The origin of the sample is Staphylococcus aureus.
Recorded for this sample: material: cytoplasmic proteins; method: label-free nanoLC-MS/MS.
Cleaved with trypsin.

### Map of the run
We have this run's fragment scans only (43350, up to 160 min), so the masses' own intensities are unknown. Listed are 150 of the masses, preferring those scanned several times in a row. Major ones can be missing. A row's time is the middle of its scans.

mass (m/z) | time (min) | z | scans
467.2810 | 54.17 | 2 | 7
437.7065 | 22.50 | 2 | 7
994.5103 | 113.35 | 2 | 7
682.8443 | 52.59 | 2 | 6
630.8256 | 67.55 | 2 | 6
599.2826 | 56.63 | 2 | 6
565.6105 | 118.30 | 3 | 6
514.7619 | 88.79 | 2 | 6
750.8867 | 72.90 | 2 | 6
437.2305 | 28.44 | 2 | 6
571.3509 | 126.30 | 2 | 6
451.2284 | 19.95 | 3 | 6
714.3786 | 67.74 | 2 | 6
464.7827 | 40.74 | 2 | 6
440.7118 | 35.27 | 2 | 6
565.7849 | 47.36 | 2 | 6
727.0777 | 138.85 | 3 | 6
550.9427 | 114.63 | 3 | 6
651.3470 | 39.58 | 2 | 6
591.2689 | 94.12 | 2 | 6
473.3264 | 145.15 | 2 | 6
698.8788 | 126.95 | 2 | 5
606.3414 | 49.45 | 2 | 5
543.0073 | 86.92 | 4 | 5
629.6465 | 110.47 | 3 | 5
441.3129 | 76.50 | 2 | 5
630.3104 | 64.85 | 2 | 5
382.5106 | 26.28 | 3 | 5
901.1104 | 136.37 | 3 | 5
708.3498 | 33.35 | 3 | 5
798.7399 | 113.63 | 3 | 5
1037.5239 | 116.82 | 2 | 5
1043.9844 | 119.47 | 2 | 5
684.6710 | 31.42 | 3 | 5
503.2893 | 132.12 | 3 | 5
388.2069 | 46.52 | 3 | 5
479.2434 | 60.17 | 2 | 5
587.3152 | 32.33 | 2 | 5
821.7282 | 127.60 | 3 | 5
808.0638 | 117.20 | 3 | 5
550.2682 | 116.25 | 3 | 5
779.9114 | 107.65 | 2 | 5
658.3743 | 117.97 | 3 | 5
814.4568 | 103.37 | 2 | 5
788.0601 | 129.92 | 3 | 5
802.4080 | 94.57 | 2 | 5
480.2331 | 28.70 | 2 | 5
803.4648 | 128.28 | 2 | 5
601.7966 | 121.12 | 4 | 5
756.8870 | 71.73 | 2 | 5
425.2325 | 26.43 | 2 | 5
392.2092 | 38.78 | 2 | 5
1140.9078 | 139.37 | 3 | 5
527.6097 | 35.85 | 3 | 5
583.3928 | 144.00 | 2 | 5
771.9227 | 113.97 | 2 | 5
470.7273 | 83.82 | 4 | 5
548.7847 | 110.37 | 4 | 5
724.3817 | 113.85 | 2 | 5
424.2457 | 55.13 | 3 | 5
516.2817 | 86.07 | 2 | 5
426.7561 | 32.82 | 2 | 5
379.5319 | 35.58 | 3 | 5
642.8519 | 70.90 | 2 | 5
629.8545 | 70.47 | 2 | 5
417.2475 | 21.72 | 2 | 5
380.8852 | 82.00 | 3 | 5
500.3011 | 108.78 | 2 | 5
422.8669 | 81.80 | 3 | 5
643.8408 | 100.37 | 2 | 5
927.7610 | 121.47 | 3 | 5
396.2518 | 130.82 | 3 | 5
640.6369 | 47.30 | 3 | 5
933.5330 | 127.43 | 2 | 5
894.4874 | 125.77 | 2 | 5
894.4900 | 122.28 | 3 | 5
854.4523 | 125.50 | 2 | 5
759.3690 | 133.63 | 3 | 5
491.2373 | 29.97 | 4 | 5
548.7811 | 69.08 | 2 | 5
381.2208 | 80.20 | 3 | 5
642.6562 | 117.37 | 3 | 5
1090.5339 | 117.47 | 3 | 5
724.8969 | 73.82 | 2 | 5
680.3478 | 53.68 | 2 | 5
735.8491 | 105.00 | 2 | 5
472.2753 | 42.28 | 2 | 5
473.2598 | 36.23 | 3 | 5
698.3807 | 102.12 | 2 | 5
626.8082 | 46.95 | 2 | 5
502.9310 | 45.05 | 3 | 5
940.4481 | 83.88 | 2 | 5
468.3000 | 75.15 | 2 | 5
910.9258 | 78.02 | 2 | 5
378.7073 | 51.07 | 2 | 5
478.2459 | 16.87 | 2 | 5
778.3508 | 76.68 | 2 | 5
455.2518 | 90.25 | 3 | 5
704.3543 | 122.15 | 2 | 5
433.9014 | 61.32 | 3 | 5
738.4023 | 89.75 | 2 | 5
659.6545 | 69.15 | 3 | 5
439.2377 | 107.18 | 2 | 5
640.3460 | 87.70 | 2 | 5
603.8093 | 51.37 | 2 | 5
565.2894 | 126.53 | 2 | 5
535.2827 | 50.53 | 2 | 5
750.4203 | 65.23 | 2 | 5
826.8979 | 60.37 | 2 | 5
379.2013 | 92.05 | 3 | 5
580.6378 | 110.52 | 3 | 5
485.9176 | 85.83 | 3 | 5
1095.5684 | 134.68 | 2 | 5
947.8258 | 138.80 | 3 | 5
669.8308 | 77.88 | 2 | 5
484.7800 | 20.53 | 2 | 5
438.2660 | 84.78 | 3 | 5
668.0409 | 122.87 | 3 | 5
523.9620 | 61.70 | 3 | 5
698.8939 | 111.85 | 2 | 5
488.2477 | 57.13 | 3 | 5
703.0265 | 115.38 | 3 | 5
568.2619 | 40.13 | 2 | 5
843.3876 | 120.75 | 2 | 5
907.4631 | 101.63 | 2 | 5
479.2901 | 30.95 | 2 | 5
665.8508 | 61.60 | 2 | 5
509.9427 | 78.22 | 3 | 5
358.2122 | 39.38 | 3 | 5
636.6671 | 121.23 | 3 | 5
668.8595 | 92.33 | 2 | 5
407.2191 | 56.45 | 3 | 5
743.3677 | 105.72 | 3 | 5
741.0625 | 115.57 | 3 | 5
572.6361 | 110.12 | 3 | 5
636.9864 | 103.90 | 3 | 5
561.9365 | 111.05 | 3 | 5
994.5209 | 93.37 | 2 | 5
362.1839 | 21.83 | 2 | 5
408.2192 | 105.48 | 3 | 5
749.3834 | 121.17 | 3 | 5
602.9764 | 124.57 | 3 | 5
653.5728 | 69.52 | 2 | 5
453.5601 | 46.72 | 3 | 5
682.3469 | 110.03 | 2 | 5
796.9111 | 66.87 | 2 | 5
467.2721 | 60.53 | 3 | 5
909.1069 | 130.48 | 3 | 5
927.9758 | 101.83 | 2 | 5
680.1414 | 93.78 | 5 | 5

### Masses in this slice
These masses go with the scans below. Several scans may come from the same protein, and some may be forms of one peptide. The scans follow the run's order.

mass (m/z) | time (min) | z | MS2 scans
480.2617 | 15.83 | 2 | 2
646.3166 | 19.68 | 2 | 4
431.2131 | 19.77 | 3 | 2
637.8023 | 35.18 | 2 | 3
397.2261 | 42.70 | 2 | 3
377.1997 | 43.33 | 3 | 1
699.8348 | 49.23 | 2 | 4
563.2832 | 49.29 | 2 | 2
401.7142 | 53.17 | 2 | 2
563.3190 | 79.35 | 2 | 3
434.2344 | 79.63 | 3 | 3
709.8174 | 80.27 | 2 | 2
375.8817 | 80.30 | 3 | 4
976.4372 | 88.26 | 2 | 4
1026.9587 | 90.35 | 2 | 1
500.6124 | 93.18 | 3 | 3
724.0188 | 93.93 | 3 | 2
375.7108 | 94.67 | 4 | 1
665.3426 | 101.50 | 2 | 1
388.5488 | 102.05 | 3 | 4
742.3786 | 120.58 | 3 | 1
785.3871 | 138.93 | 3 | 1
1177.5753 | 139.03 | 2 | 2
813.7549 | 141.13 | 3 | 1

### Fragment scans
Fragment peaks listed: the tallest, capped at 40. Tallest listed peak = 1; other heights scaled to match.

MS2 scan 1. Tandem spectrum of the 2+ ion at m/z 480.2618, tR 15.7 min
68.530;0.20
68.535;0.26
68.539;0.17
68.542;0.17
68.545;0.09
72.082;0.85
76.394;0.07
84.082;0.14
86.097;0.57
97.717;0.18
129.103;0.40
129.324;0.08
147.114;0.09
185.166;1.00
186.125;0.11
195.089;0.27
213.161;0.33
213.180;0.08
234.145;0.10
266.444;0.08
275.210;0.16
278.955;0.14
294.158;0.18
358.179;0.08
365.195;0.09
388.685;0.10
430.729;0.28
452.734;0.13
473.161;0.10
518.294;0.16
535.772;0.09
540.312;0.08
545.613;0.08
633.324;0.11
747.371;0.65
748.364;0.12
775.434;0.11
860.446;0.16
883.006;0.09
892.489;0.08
Ranked matches:
1. VLNDNEKK - 0.99
Assignments: 185.17 (a2), 72.08 (immonium V), 747.37 (y6), 86.10 (immonium L/I), 129.10 (y1-H2O), 213.16 (b2), 430.73 (y7²⁺), 518.29 (y4), 275.21 (y2), 860.45 (y7), 84.08 (immonium K-NH3), 633.32 (y5), 147.11 (y1)

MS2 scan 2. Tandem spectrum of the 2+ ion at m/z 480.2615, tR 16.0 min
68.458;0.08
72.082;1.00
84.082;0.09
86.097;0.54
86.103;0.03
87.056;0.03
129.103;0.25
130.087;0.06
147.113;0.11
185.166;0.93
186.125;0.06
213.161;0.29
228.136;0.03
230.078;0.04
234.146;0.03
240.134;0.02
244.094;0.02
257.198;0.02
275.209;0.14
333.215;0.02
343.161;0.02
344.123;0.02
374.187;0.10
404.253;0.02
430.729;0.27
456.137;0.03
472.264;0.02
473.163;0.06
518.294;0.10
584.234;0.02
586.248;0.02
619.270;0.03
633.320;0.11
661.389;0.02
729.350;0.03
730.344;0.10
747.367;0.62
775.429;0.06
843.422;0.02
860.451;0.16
Same precursor as scan 1 and at about the same time. The peaks in common include that scan's b2, y1, y2, y4, y5, y6, y7 and y7²⁺.
Ranked matches:
1. VLNDNEKK - 0.99
Assignments: 72.08 (immonium V), 185.17 (a2), 747.37 (y6), 86.10 (immonium L/I), 213.16 (b2), 430.73 (y7²⁺), 129.10 (y1-H2O), 860.45 (y7), 275.21 (y2), 147.11 (y1), 633.32 (y5), 374.19 (y6²⁺), 518.29 (y4), 730.34 (y6-NH3), 84.08 (immonium K-NH3), 473.16 (internal NDNE), 130.09 (y1-NH3), 230.08 (internal ND), 87.06 (immonium N), 228.14 (internal LN), 729.35 (y6-H2O), 404.25 (y3), 257.20 (y2-H2O), 843.42 (y7-NH3), 344.12 (internal NDN), 343.16 (internal LND), 244.09 (internal NE)

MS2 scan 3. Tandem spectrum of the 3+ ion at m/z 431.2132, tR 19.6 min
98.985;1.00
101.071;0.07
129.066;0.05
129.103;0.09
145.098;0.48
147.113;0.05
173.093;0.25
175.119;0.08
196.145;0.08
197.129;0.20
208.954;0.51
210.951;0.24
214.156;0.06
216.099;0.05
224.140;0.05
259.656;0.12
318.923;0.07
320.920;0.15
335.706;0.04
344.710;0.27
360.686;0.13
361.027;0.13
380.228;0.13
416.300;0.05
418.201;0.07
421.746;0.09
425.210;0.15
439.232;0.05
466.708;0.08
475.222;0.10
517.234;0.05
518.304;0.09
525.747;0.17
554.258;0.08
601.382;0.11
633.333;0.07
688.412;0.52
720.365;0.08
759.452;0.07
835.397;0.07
Ranked matches:
1. QLTNDSDNRTK - 0.99
Assignments: 525.75 (y9²⁺), 425.21 (p-H2O³⁺), 360.69 (y6²⁺), 259.66 (y4²⁺), 475.22 (y8²⁺), 129.10 (y1-H2O), 518.30 (y4), 720.37 (y6), 466.71 (y8-NH3²⁺), 554.26 (b5-H2O), 101.07 (a1), 418.20 (y7²⁺), 835.40 (y7), 633.33 (y5), 214.16 (a2), 517.23 (y9-NH3²⁺), 147.11 (y1), 224.14 (b2-H2O), 439.23 (b4-H2O)
Apparently also in the isolation window: TASGQLKR, charge 2, m/z 430.75; its peaks: 173.09 (b2), 175.12 (y1), 416.30 (y3), 601.38 (y5), 688.41 (y6), 759.45 (y7)

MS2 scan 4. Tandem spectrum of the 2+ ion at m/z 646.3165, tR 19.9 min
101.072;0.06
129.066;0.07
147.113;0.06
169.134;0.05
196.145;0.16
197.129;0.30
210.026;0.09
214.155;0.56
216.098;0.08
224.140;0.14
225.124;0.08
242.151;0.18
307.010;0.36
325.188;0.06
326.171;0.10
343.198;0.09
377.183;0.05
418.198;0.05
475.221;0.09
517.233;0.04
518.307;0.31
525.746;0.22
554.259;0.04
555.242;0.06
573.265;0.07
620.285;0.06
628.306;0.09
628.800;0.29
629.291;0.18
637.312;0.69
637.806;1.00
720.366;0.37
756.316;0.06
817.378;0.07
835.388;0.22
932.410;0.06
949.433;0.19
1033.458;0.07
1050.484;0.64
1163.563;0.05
The same neutral mass as scan 3, at another charge and at about the same time. Shared peaks include scan 3's y1, y4, y6, y7, y7²⁺, y8²⁺ and y9²⁺.
Ranked matches:
1. QLTNDSDNRTK - 0.99
Assignments: 637.81 (p-NH3²⁺), 637.31 (p-H2O²⁺), 1050.48 (y9), 214.16 (a2), 720.37 (y6), 518.31 (y4), 525.75 (y9²⁺), 835.39 (y7), 949.43 (y8), 242.15 (b2), 224.14 (b2-H2O), 326.17 (b3-NH3), 343.20 (b3), 475.22 (y8²⁺), 216.10 (internal TN), 225.12 (b2-NH3), 1033.46 (y9-NH3), 573.27 (b10²⁺), 817.38 (y7-H2O), 932.41 (y8-NH3), 101.07 (a1), 555.24 (b5-NH3), 147.11 (y1), 756.32 (b7-H2O), 325.19 (b3-H2O), 1163.56 (y10), 418.20 (y7²⁺), 554.26 (b5-H2O), 517.23 (y9-NH3²⁺)

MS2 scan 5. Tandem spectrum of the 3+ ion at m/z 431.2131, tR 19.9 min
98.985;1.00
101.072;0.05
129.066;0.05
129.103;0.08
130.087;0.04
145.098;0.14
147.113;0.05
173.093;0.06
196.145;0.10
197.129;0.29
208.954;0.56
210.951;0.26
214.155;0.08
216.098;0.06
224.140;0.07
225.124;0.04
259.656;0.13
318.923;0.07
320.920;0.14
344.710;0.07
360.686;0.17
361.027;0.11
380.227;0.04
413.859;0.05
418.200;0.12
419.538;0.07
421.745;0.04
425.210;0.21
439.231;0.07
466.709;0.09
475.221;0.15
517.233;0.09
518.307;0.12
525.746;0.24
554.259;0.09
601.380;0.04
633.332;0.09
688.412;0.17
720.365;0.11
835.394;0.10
The same precursor as scan 3 and at about the same time. Recurring here: that scan's y4²⁺, y5, y6, y6²⁺, y7, y7²⁺, y8²⁺ and y9²⁺.
Ranked matches:
1. QLTNDSDNRTK - 0.99
Assignments: 525.75 (y9²⁺), 425.21 (p-H2O³⁺), 360.69 (y6²⁺), 475.22 (y8²⁺), 259.66 (y4²⁺), 518.31 (y4), 418.20 (y7²⁺), 720.37 (y6), 835.39 (y7), 554.26 (b5-H2O), 517.23 (y9-NH3²⁺), 633.33 (y5), 466.71 (y8-NH3²⁺), 214.16 (a2), 129.10 (y1-H2O), 439.23 (b4-H2O), 224.14 (b2-H2O), 147.11 (y1), 101.07 (a1), 225.12 (b2-NH3), 130.09 (y1-NH3)

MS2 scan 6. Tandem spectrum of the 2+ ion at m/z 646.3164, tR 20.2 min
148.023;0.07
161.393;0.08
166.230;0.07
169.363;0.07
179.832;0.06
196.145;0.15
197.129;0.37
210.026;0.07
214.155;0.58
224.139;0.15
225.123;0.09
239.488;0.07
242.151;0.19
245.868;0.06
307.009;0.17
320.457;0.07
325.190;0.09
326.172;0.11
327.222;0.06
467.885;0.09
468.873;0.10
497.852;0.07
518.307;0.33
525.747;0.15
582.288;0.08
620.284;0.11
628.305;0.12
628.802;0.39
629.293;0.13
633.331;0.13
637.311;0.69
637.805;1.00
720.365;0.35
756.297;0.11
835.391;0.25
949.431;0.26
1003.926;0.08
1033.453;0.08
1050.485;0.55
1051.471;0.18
The same precursor as scan 4 and at about the same time. The peaks in common include that scan's b2, y4, y6, y7, y8, y9 and y9²⁺.
Ranked matches:
1. QLTNDSDNRTK - 0.99
Assignments: 637.81 (p-NH3²⁺), 637.31 (p-H2O²⁺), 214.16 (a2), 1050.49 (y9), 720.37 (y6), 518.31 (y4), 949.43 (y8), 835.39 (y7), 242.15 (b2), 525.75 (y9²⁺), 224.14 (b2-H2O), 633.33 (y5), 326.17 (b3-NH3), 225.12 (b2-NH3), 325.19 (b3-H2O), 582.29 (y10²⁺), 1033.45 (y9-NH3)

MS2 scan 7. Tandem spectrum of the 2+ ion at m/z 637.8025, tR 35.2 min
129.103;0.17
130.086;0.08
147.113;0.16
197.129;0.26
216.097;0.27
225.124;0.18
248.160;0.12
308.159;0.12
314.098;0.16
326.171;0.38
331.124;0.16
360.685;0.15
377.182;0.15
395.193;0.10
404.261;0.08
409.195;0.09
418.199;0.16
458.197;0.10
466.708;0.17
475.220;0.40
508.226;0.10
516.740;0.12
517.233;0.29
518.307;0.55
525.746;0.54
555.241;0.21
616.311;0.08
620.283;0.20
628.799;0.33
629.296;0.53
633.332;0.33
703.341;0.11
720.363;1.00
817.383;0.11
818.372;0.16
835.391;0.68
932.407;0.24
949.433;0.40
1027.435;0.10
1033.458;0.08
Relative to scan 5, the neutral mass is about 17.03 Da lighter. The peaks in common include that scan's y4, y5, y6, y6²⁺, y7, y7²⁺, y8²⁺ and y9²⁺.
Ranked matches:
1. [Gln->pyro-Glu]-QLTNDSDNRTK - 0.99
Assignments: 720.36 (y6), 835.39 (y7), 518.31 (y4), 525.75 (y9²⁺), 949.43 (y8), 475.22 (y8²⁺), 326.17 (b3), 628.80 (p-H2O²⁺), 633.33 (y5), 517.23 (y9-NH3²⁺), 216.10 (internal TN), 197.13 (a2), 932.41 (y8-NH3), 555.24 (b5), 225.12 (b2), 129.10 (y1-H2O), 466.71 (y8-NH3²⁺), 418.20 (y7²⁺), 147.11 (y1), 331.12 (internal TND), 360.69 (y6²⁺), 248.16 (y2), 516.74 (y9-H2O²⁺), 308.16 (b3-H2O), 817.38 (y7-H2O), 703.34 (y6-NH3), 1027.44 (b9), 409.20 (y7-H2O²⁺), 616.31 (y5-NH3), 404.26 (y3), 130.09 (y1-NH3), 1033.46 (y9-NH3)

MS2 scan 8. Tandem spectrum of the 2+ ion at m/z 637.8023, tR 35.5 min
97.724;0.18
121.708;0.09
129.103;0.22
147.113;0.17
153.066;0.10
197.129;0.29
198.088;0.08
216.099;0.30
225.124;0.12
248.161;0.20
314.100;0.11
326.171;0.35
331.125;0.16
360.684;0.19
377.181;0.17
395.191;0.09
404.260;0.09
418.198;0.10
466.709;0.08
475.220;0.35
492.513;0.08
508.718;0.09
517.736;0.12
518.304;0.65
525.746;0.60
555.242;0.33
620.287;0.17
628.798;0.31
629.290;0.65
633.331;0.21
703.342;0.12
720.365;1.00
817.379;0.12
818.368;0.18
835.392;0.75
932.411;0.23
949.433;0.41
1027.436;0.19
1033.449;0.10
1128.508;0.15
The same precursor as scan 7 and at about the same time. Shared peaks include that scan's y5, y6, y6²⁺, y7, y7²⁺, y8, y8²⁺ and y9²⁺.
Ranked matches:
1. [Gln->pyro-Glu]-QLTNDSDNRTK - 0.99
Assignments: 720.37 (y6), 835.39 (y7), 629.29 (p-NH3²⁺), 518.30 (y4), 525.75 (y9²⁺), 949.43 (y8), 475.22 (y8²⁺), 326.17 (b3), 555.24 (b5), 628.80 (p-H2O²⁺), 216.10 (internal TN), 197.13 (a2), 932.41 (y8-NH3), 129.10 (y1-H2O), 633.33 (y5), 248.16 (y2), 1027.44 (b9), 360.68 (y6²⁺), 818.37 (y7-NH3), 147.11 (y1), 331.13 (internal TND), 817.38 (y7-H2O), 225.12 (b2), 703.34 (y6-NH3), 418.20 (y7²⁺), 1033.45 (y9-NH3), 404.26 (y3), 466.71 (y8-NH3²⁺), 198.09 (internal TN-H2O)

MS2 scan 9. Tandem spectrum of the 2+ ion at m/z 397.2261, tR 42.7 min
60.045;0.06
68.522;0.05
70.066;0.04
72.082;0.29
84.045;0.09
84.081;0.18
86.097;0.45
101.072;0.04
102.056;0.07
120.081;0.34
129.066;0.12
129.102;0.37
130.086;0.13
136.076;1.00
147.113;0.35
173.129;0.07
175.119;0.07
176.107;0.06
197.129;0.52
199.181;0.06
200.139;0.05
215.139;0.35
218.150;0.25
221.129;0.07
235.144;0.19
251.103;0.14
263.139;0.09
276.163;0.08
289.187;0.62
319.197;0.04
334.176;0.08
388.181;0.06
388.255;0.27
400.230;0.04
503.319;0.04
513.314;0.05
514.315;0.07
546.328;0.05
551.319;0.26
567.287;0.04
Ranked matches:
1. EIYVAAK - 0.99
Assignments: 136.08 (immonium Y), 289.19 (y3), 86.10 (immonium L/I), 129.10 (y1-H2O), 215.14 (a2), 147.11 (y1), 72.08 (immonium V), 388.26 (y4), 551.32 (y5), 218.15 (y2), 235.14 (internal YV-CO), 84.08 (immonium K-NH3), 130.09 (y1-NH3), 263.14 (internal YV), 84.05 (immonium E-H2O), 334.18 (internal YVA), 276.16 (y5²⁺), 102.06 (a1), 200.14 (y2-H2O)

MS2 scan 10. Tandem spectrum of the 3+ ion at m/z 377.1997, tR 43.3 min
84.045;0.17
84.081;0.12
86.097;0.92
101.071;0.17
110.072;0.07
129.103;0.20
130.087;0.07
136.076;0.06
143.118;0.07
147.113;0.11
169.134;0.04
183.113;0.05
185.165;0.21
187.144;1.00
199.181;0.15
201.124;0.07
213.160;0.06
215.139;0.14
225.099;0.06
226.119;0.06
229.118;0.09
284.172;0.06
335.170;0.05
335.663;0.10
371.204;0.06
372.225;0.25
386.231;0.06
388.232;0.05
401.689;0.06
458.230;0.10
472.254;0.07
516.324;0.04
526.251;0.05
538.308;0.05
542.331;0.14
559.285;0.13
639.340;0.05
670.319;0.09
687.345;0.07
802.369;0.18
Ranked matches:
1. TLLDQSTSHK - 0.99
Assignments: 187.14 (a2), 86.10 (immonium L/I), 129.10 (y1-H2O), 802.37 (y7), 84.05 (immonium Q-NH3), 101.07 (immonium Q), 215.14 (b2), 559.29 (y5), 84.08 (immonium K-NH3), 147.11 (y1), 458.23 (y8²⁺), 335.66 (y6-NH3²⁺), 670.32 (y6-NH3), 229.12 (internal LD), 687.35 (y6), 201.12 (internal LD-CO), 472.25 (y4), 130.09 (y1-NH3), 110.07 (immonium H), 371.20 (y3), 284.17 (y2), 225.10 (internal SH), 401.69 (y7²⁺), 335.17 (y6-H2O²⁺)

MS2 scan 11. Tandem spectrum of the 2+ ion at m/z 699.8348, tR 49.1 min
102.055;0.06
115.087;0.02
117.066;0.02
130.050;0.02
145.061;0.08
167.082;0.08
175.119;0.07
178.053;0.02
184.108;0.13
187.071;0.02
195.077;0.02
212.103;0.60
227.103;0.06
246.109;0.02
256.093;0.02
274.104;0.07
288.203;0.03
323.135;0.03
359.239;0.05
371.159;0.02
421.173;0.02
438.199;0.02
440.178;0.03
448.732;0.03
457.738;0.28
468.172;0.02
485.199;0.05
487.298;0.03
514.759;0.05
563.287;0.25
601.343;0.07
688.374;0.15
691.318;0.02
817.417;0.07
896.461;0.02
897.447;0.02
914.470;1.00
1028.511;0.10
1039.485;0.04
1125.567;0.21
Ranked matches:
1. SGEPNPESNQALR - 0.99
Assignments: 914.47 (y8), 212.10 (internal PN), 457.74 (y8²⁺), 563.29 (y10²⁺), 1125.57 (y10), 688.37 (y6), 184.11 (internal PN-CO), 1028.51 (y9), 145.06 (b2), 175.12 (y1), 274.10 (b3), 601.34 (y5), 817.42 (y7), 102.06 (immonium E), 227.10 (internal EP), 485.20 (b5), 514.76 (y9²⁺), 359.24 (y3), 288.20 (y2), 487.30 (y4), 448.73 (y8-H2O²⁺), 691.32 (p-NH3²⁺), 187.07 (internal GE), 468.17 (b5-NH3), 371.16 (b4), 897.45 (y8-NH3), 896.46 (y8-H2O), 117.07 (a2), 256.09 (b3-H2O), 438.20 (internal EPNP), 246.11 (a3)

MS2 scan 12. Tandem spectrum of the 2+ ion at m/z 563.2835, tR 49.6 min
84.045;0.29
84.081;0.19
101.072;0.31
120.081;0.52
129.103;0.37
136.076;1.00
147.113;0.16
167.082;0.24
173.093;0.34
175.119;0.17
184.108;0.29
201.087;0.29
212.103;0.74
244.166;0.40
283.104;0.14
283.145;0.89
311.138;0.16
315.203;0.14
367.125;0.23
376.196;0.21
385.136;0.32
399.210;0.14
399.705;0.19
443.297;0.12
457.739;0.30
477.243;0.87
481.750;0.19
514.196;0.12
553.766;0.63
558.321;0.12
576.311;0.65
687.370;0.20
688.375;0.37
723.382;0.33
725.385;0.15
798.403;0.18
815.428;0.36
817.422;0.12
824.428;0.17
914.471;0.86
Ranked matches:
1. YFQEDKAPK - 0.90
Assignments: 136.08 (immonium Y), 283.15 (a2), 120.08 (immonium F), 244.17 (y2), 129.10 (y1-H2O), 815.43 (y7), 101.07 (immonium Q), 84.05 (immonium E-H2O), 687.37 (y6), 481.75 (y8²⁺), 84.08 (immonium K-NH3), 399.71 (y7-NH3²⁺), 798.40 (y7-NH3), 311.14 (b2), 147.11 (y1), 315.20 (y3), 399.21 (y7-H2O²⁺), 443.30 (y4), 558.32 (y5)

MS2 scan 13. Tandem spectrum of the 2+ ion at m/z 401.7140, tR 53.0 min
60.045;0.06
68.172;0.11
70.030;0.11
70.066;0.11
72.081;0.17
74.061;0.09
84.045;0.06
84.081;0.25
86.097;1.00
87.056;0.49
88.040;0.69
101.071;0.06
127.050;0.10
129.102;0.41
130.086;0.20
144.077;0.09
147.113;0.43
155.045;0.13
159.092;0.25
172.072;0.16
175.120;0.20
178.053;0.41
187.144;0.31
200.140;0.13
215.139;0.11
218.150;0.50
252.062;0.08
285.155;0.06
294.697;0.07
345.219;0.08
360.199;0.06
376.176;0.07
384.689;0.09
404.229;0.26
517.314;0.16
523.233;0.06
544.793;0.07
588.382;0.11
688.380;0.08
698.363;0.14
Ranked matches:
1. NGNLWAK - 0.99
Assignments: 86.10 (immonium L/I), 218.15 (y2), 87.06 (a1), 147.11 (y1), 129.10 (y1-H2O), 404.23 (y3), 84.08 (immonium K-NH3), 159.09 (immonium W), 130.09 (y1-NH3), 172.07 (b2), 517.31 (y4), 155.05 (b2-NH3), 200.14 (y2-H2O), 144.08 (a2), 688.38 (y6), 285.16 (internal GNL)

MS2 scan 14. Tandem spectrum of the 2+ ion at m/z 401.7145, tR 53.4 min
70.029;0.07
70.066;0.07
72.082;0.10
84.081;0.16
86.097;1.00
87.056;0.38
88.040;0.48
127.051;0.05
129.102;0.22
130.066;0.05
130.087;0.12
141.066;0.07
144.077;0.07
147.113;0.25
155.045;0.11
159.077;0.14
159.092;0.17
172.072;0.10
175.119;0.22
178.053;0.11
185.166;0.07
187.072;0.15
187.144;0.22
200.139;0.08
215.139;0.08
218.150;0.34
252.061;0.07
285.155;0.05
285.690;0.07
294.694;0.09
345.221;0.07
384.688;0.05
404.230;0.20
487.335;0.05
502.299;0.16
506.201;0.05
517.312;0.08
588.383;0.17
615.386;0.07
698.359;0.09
Same precursor as scan 13 and at about the same time. Recurring here: scan 13's b2, y1, y2, y3 and y4.
Ranked matches:
1. NGNLWAK - 0.99
Assignments: 86.10 (immonium L/I), 87.06 (a1), 218.15 (y2), 147.11 (y1), 129.10 (y1-H2O), 404.23 (y3), 159.09 (immonium W), 84.08 (immonium K-NH3), 130.09 (y1-NH3), 155.05 (b2-NH3), 172.07 (b2), 200.14 (y2-H2O), 517.31 (y4), 144.08 (a2), 285.16 (internal GNL)

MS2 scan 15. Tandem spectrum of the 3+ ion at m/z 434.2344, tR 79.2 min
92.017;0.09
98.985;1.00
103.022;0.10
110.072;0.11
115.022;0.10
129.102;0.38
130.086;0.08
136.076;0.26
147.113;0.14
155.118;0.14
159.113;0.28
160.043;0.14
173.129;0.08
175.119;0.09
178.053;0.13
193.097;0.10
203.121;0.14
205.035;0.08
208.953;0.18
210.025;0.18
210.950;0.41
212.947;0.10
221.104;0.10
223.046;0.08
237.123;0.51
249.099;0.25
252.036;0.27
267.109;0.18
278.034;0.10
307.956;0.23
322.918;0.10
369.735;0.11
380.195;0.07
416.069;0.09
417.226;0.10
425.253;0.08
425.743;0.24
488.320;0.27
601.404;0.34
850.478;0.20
Ranked matches:
1. TYSVPNHIIEK - 0.60
Assignments: 237.12 (a2), 129.10 (y1-H2O), 136.08 (immonium Y), 425.74 (y7²⁺), 850.48 (y7), 147.11 (y1), 110.07 (immonium H), 417.23 (y7-NH3²⁺), 130.09 (y1-NH3)

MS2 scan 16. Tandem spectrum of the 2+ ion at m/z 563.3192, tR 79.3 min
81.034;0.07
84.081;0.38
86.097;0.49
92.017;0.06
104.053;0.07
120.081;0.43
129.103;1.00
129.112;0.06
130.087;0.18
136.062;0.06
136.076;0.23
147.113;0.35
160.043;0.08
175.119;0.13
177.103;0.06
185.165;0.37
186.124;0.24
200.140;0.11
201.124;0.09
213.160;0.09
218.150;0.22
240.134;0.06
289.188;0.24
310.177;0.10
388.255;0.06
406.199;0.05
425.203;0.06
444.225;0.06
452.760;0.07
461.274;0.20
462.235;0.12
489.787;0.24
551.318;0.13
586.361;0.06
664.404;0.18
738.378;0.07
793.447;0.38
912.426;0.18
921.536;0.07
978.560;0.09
Against scan 9, this peptide measures about 332.19 Da heavier. The peaks in common include that scan's y1, y2, y3, y4 and y5.
Ranked matches:
1. FGKEIYVAAK - 0.99
Assignments: 129.10 (y1-H2O), 86.10 (immonium L/I), 120.08 (immonium F), 84.08 (immonium K-NH3), 793.45 (y7), 147.11 (y1), 489.79 (y9²⁺), 186.12 (internal GK), 289.19 (y3), 136.08 (immonium Y), 218.15 (y2), 461.27 (y8²⁺), 664.40 (y6), 130.09 (y1-NH3), 551.32 (y5), 462.24 (b4), 200.14 (y2-H2O), 201.12 (y2-NH3), 978.56 (y9), 738.38 (b6), 452.76 (y8-NH3²⁺), 921.54 (y8), 388.26 (y4), 444.23 (b4-H2O), 177.10 (a2), 406.20 (internal EIY)

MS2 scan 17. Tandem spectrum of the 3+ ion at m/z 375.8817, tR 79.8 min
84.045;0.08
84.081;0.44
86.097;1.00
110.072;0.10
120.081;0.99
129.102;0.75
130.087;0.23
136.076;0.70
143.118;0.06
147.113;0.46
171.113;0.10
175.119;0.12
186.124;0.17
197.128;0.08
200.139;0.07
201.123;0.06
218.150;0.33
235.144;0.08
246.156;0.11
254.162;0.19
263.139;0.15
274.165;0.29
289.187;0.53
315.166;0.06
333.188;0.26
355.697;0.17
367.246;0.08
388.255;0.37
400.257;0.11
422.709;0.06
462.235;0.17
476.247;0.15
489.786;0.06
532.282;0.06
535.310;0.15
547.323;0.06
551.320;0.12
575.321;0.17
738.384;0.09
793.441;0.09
Same neutral mass as scan 16, at another charge and at about the same time. Recurring here: scan 16's b6, y1, y2, y3, y4, y5, y7 and y9²⁺.
Ranked matches:
1. FGKEIYVAAK - 0.99
Assignments: 86.10 (immonium L/I), 120.08 (immonium F), 129.10 (y1-H2O), 136.08 (immonium Y), 289.19 (y3), 147.11 (y1), 84.08 (immonium K-NH3), 388.26 (y4), 218.15 (y2), 130.09 (y1-NH3), 575.32 (b5), 462.24 (b4), 186.12 (internal GK), 263.14 (internal YV), 551.32 (y5), 171.11 (internal VA), 793.44 (y7), 738.38 (b6), 235.14 (internal YV-CO), 84.05 (immonium E-H2O), 200.14 (y2-H2O), 143.12 (internal VA-CO), 315.17 (internal GKE), 201.12 (y2-NH3), 489.79 (y9²⁺), 547.32 (a5)

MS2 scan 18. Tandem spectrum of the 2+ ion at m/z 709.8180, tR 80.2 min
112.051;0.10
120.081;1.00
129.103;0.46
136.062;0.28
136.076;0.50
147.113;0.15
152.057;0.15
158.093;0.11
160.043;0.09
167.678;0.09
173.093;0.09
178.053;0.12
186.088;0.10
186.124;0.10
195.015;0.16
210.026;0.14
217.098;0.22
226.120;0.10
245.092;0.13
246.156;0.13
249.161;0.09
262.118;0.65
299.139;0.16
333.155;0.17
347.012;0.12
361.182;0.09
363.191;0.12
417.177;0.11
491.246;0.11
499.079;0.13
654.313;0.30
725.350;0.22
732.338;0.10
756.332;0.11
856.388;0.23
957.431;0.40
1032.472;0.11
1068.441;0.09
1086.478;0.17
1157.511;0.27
Ranked matches:
1. FNAETMAYQTDK - 0.99
Assignments: 120.08 (immonium F), 262.12 (b2), 136.08 (immonium Y), 129.10 (y1-H2O), 957.43 (y8), 654.31 (y5), 1157.51 (b10), 856.39 (y7), 725.35 (y6), 333.16 (b3), 1086.48 (y9), 147.11 (y1), 245.09 (b2-NH3), 363.19 (y3), 158.09 (internal NA-CO), 491.25 (y4), 186.09 (internal NA)

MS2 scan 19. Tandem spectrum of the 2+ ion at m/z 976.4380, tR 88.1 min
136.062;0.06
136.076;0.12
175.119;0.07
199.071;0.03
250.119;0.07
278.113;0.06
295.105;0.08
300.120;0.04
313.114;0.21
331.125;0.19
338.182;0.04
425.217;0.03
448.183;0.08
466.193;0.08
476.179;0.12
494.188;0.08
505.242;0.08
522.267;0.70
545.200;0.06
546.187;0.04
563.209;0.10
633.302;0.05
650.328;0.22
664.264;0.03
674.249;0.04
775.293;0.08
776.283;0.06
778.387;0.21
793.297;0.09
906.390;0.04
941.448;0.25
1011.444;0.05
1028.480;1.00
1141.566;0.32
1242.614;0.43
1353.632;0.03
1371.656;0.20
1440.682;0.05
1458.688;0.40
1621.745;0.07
Ranked matches:
1. ESNYSETISYQQPSYR - 0.99
Assignments: 1028.48 (y8), 522.27 (y4), 1242.61 (y10), 1458.69 (y12), 1141.57 (y9), 941.45 (y7), 650.33 (y5), 778.39 (y6), 313.11 (b3-H2O), 1371.66 (y11), 331.13 (b3), 136.08 (immonium Y), 476.18 (b4-H2O), 563.21 (b5-H2O), 793.30 (b7-H2O), 466.19 (a4), 494.19 (b4), 505.24 (y4-NH3), 1621.75 (y13), 175.12 (y1), 250.12 (internal NY-CO), 278.11 (internal NY), 1440.68 (y12-H2O), 633.30 (y5-NH3), 906.39 (b8-H2O), 338.18 (y2), 425.22 (y3), 199.07 (b2-H2O)

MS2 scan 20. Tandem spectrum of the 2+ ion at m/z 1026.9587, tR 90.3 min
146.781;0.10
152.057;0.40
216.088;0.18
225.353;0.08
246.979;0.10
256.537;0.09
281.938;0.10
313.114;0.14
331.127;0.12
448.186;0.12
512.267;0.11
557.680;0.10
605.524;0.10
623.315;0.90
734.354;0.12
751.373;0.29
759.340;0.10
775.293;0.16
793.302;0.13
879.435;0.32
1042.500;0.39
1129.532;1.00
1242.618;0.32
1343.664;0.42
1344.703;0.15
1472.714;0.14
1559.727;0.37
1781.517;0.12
Compared with scan 19, this peptide measures about 101.04 Da heavier. Shared peaks include that scan's b3. Moved by the same mass: that scan's y4 to 623.32 (y5 here), y5 to 751.37 (y6 here), y6 to 879.44 (y7 here), y7 to 1042.50 (y8 here), y8 to 1129.53 (y9 here).
Ranked matches:
1. ESNYSETISYQQPSYRT - 0.99
Assignments: 1129.53 (y9), 623.32 (y5), 1343.66 (y11), 1042.50 (y8), 1559.73 (y13), 879.44 (y7), 1242.62 (y10), 751.37 (y6), 1472.71 (y12), 313.11 (b3-H2O), 793.30 (b7-H2O), 331.13 (b3), 734.35 (y6-NH3)

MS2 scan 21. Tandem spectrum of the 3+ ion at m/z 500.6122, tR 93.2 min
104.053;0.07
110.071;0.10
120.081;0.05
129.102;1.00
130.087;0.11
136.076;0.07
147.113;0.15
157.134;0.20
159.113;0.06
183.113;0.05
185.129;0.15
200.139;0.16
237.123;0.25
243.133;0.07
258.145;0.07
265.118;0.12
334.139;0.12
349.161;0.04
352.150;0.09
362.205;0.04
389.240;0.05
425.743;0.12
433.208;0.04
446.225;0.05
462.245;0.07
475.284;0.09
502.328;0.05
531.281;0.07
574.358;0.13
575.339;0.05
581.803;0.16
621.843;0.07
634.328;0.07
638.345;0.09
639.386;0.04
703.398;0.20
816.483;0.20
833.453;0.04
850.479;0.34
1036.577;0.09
Ranked matches:
1. AKTYSVPNHIIEK - 0.99
Assignments: 129.10 (y1-H2O), 850.48 (y7), 200.14 (b2), 147.11 (y1), 425.74 (y7²⁺), 334.14 (internal TYS-H2O), 130.09 (y1-NH3), 110.07 (immonium H), 1036.58 (y9), 352.15 (internal TYS), 258.15 (y2-H2O), 136.08 (immonium Y), 462.25 (internal PNHI), 183.11 (b2-NH3), 389.24 (y3), 502.33 (y4), 833.45 (y7-NH3), 639.39 (y5), 349.16 (internal PNH)

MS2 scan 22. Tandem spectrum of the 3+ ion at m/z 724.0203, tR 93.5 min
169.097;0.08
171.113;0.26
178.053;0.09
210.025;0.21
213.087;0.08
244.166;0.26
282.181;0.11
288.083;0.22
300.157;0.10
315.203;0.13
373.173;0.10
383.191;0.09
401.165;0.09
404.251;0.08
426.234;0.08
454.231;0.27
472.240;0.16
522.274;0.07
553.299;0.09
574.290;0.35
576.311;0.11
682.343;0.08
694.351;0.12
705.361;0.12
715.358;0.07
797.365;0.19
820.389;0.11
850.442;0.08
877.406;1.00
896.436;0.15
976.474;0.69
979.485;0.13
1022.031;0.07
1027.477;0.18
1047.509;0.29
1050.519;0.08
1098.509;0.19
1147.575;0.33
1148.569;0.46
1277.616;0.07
Ranked matches: no peptide assigned

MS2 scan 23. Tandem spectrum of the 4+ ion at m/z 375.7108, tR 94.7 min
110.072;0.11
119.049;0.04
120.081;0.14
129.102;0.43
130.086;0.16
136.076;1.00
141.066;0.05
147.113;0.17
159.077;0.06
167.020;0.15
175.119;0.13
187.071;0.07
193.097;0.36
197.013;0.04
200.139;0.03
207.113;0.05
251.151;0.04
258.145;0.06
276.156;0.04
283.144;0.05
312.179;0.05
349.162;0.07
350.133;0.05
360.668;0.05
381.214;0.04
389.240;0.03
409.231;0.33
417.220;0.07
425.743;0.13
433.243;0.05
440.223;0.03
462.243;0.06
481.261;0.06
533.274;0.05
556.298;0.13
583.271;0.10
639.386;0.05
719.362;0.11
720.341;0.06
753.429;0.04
Same neutral mass as scan 21, in a different charge state. Recurring here: scan 21's b2, y1, y3, y5 and y7²⁺.
Ranked matches:
1. AKTYSVPNHIIEK - 0.99
Assignments: 136.08 (immonium Y), 129.10 (y1-H2O), 147.11 (y1), 130.09 (y1-NH3), 425.74 (y7²⁺), 556.30 (b10²⁺), 110.07 (immonium H), 349.16 (internal PNH), 258.15 (y2-H2O), 462.24 (internal PNHI), 533.27 (b5-H2O), 639.39 (y5), 251.15 (internal HI), 753.43 (y6), 276.16 (y2), 389.24 (y3), 200.14 (b2)

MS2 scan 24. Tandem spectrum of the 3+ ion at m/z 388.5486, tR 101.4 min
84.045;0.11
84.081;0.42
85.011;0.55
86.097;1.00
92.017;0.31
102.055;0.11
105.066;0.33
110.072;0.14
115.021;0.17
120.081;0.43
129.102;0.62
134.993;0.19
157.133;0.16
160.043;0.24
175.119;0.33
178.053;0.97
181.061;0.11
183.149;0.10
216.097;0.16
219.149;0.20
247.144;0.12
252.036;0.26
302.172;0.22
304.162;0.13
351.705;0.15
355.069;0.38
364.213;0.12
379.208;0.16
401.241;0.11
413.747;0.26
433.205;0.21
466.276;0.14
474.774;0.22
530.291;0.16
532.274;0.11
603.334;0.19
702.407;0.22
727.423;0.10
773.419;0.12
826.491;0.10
Ranked matches:
1. SQFVVHYKR - 0.99
Assignments: 120.08 (immonium F), 84.08 (immonium K-NH3), 175.12 (y1), 302.17 (y4²⁺), 702.41 (y5), 474.77 (y7²⁺), 603.33 (y4), 530.29 (y8-NH3²⁺), 216.10 (b2), 351.71 (y5²⁺), 110.07 (immonium H), 466.28 (y3), 84.05 (immonium Q-NH3), 401.24 (y6²⁺)

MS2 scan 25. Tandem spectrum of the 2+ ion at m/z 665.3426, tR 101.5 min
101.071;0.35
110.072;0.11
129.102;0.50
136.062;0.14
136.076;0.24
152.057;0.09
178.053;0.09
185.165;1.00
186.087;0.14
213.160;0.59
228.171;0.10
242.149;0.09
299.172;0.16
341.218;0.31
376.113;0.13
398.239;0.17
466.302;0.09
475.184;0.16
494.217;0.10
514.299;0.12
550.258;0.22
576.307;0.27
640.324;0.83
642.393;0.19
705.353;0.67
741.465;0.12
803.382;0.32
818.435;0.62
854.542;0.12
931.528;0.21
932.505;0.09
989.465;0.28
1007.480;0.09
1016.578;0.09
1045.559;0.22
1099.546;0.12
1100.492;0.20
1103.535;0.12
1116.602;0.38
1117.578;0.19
Ranked matches:
1. VIQWYPGHMAK - 0.90
Assignments: 185.17 (a2), 640.32 (y6), 213.16 (b2), 129.10 (y1-H2O), 101.07 (immonium Q), 803.38 (y7), 341.22 (b3), 989.47 (y8), 136.08 (immonium Y), 1100.49 (y9-NH3), 110.07 (immonium H), 494.22 (internal PGHMA)

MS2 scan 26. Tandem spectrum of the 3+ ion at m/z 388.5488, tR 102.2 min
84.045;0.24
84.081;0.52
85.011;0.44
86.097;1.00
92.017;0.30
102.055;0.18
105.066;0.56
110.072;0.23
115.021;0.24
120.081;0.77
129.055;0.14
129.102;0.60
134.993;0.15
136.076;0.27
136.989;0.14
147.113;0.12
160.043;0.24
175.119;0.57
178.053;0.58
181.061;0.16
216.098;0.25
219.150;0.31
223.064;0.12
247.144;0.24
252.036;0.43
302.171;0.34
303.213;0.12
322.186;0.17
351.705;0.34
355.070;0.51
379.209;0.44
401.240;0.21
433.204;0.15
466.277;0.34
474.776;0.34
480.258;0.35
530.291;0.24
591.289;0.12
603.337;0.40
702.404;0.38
The same precursor as scan 24. Shared peaks include scan 24's y1, y3, y4, y4²⁺, y5, y5²⁺, y6²⁺ and y7²⁺.
Ranked matches:
1. SQFVVHYKR - 0.99
Assignments: 120.08 (immonium F), 175.12 (y1), 84.08 (immonium K-NH3), 603.34 (y4), 702.40 (y5), 466.28 (y3), 302.17 (y4²⁺), 474.78 (y7²⁺), 351.71 (y5²⁺), 136.08 (immonium Y), 216.10 (b2), 84.05 (immonium Q-NH3), 530.29 (y8-NH3²⁺), 110.07 (immonium H), 401.24 (y6²⁺), 303.21 (y2)

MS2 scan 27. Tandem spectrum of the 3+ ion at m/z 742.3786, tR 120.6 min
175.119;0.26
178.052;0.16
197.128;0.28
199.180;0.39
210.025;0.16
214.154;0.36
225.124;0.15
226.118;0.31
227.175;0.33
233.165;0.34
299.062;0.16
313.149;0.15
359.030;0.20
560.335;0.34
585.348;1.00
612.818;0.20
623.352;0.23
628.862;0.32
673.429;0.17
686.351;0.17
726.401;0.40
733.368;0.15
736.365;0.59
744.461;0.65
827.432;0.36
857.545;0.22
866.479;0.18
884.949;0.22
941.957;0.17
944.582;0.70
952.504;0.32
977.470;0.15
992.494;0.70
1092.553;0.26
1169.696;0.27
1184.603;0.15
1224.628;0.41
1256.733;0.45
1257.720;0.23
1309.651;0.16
Compared with scan 4, this peptide measures about 933.50 Da heavier. Moved by the same mass, divided by the ion's charge: scan 4's y7²⁺ to 884.95 (y15²⁺ here), y8²⁺ to 941.96 (y16²⁺ here), y9²⁺ to 992.49 (y17²⁺ here).
Ranked matches:
1. QLTNDSDNRTKSEIFSLTR - 0.90
Assignments: 992.49 (y17²⁺), 736.37 (p-H2O³⁺), 726.40 (y12²⁺), 827.43 (y14²⁺), 214.15 (a2), 952.50 (y8), 175.12 (y1), 623.35 (y5), 884.95 (y15²⁺), 941.96 (y16²⁺), 225.12 (b2-NH3)
Apparently also in the isolation window: LISPQSIAIATAAVK, charge 2, m/z 741.95; its peaks: 227.18 (b2), 673.43 (y7), 744.46 (y8), 857.55 (y9), 944.58 (y10), 1169.70 (y12)

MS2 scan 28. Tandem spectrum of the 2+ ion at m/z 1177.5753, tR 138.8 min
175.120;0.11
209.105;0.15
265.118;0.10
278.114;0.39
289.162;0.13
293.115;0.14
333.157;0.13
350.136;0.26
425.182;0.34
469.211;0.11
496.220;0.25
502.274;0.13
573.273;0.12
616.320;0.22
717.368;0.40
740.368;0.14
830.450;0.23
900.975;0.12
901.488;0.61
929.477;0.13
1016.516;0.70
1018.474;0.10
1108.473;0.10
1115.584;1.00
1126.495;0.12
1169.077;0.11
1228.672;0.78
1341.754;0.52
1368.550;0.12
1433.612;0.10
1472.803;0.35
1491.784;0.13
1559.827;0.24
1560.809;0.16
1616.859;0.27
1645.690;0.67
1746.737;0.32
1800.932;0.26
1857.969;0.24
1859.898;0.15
Ranked matches:
1. YEGFGPSGSMLIVDALTNNVNR - 0.99
Assignments: 1115.58 (y10), 1228.67 (y11), 1016.52 (y9), 901.49 (y8), 1341.75 (y12), 717.37 (y6), 1472.80 (y13), 1616.86 (y15), 1800.93 (y17), 350.14 (b3), 1857.97 (y18), 1559.83 (y14), 830.45 (y7), 616.32 (y5), 293.12 (b2), 929.48 (y18²⁺), 289.16 (y2), 502.27 (y4), 573.27 (internal PSGSML), 900.98 (y17²⁺), 1126.50 (b11), 175.12 (y1), 1169.08 (p-NH3²⁺), 1108.47 (b11-H2O), 265.12 (a2)
Apparently also in the isolation window: YNFAITPDWNDYDTFVDMK, charge 2, m/z 1178.02; its peaks: 278.11 (b2), 425.18 (b3), 496.22 (b4), 740.37 (y6), 1433.61 (y11), 1645.69 (y13), 1746.74 (y14)

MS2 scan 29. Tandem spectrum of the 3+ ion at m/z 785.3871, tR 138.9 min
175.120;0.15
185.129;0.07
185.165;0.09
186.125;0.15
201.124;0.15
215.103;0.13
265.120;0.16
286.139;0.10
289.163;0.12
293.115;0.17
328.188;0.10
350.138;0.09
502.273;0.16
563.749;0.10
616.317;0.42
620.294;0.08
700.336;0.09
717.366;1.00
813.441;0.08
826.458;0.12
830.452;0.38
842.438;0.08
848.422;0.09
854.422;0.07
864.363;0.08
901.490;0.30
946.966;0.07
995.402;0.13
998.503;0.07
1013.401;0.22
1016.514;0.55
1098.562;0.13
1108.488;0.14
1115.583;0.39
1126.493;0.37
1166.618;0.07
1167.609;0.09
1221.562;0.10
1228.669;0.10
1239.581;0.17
The same neutral mass as scan 28, at another charge and at about the same time. Recurring here: scan 28's y4, y5, y6, y7, y8, y9, y10 and y11.
Ranked matches:
1. YEGFGPSGSMLIVDALTNNVNR - 0.99
Assignments: 717.37 (y6), 1016.51 (y9), 616.32 (y5), 1115.58 (y10), 830.45 (y7), 1126.49 (b11), 901.49 (y8), 1013.40 (b10), 1239.58 (b12), 293.12 (b2), 502.27 (y4), 265.12 (a2), 175.12 (y1), 1108.49 (b11-H2O), 215.10 (internal VD), 995.40 (b10-H2O), 1098.56 (y10-NH3), 289.16 (y2), 1221.56 (b12-H2O), 328.19 (internal IVD), 1228.67 (y11), 286.14 (internal VDA), 350.14 (b3), 700.34 (y6-NH3), 864.36 (b9-H2O), 185.13 (internal AL), 998.50 (y9-H2O)

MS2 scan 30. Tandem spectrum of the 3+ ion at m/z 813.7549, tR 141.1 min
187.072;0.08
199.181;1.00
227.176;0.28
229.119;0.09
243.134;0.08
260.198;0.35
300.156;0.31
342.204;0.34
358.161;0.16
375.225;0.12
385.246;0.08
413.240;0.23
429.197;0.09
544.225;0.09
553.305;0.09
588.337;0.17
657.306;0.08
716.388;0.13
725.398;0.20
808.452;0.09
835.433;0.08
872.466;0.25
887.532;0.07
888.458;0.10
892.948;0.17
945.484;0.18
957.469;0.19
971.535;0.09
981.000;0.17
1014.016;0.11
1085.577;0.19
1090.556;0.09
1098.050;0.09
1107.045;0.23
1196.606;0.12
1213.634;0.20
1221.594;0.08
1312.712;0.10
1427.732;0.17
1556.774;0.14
Ranked matches:
1. LIDALEDLEDVQNVFHNVDLK - 0.99
Assignments: 199.18 (a2), 260.20 (y2), 342.20 (b3), 300.16 (internal IDA), 227.18 (b2), 872.47 (y7), 413.24 (b4), 1107.05 (y19²⁺), 1213.63 (y10), 725.40 (y6), 1085.58 (y9), 957.47 (y16²⁺), 1427.73 (y12), 892.95 (y15²⁺), 588.34 (y5), 358.16 (internal LED), 1556.77 (y13), 375.23 (y3), 1196.61 (y10-NH3), 1014.02 (y17²⁺), 1312.71 (y11), 229.12 (internal ID), 971.54 (y8), 429.20 (internal DALE), 243.13 (internal LE), 385.25 (a4), 187.07 (internal DA), 835.43 (y14²⁺)

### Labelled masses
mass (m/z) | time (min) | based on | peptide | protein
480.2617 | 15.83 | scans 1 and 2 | VLNDNEKK | SAV2004
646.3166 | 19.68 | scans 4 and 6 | QLTNDSDNRTK | SAV2004
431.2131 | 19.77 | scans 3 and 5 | QLTNDSDNRTK | SAV2004
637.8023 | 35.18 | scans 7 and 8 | [Gln->pyro-Glu]-QLTNDSDNRTK | SAV2004
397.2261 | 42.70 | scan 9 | EIYVAAK | SAV0669
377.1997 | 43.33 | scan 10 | TLLDQSTSHK | SAV2004
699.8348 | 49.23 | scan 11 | SGEPNPESNQALR | SAV0669
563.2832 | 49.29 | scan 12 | YFQEDKAPK | -
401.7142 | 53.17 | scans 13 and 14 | NGNLWAK | SAV2004
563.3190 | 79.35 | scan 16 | FGKEIYVAAK | SAV0669
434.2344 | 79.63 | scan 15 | TYSVPNHIIEK (uncertain) | SAV0669, if the peptide is right
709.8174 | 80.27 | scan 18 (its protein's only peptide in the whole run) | FNAETMAYQTDK | Cof-type HAD-IIB family hydrolase (A0AAX2YX83) (rests on one peptide)
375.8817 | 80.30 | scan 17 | FGKEIYVAAK | SAV0669
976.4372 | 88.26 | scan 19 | ESNYSETISYQQPSYR | SAV2004
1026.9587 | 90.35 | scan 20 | ESNYSETISYQQPSYRT | SAV2004
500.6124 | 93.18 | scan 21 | AKTYSVPNHIIEK | SAV0669
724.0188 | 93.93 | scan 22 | unlabelled | -
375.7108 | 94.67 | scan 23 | AKTYSVPNHIIEK | SAV0669
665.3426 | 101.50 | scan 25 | VIQWYPGHMAK | Ribosome biogenesis GTPase A (A0AA40JKZ4)
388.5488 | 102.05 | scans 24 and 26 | SQFVVHYKR | SAV2004
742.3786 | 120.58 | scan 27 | QLTNDSDNRTKSEIFSLTR | SAV2004
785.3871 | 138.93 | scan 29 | YEGFGPSGSMLIVDALTNNVNR | SAV0669
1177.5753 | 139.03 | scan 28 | YEGFGPSGSMLIVDALTNNVNR | SAV0669
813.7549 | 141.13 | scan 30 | LIDALEDLEDVQNVFHNVDLK | SAV0669

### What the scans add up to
- Scans 1, 2, 3, 4, 5, 6, 7, 8, 10, 13, 14, 19, 20, 24, 26 and 27: 8 peptides of Uncharacterized leukocidin-like protein 1 (SAV2004, Q99SN8). These scans cover residues 168-193, 214-239, 274-282 and 331-338 of its 338 residues.
- Scans 9, 11, 16, 17, 21, 23, 28, 29 and 30: 6 peptides of Probable transcriptional regulatory protein SAV0669 (SAV0669, P67181). These scans cover residues 26-48, 54-66, 84-105 and 218-238 of its 238 residues. Scan 15 may belong here too.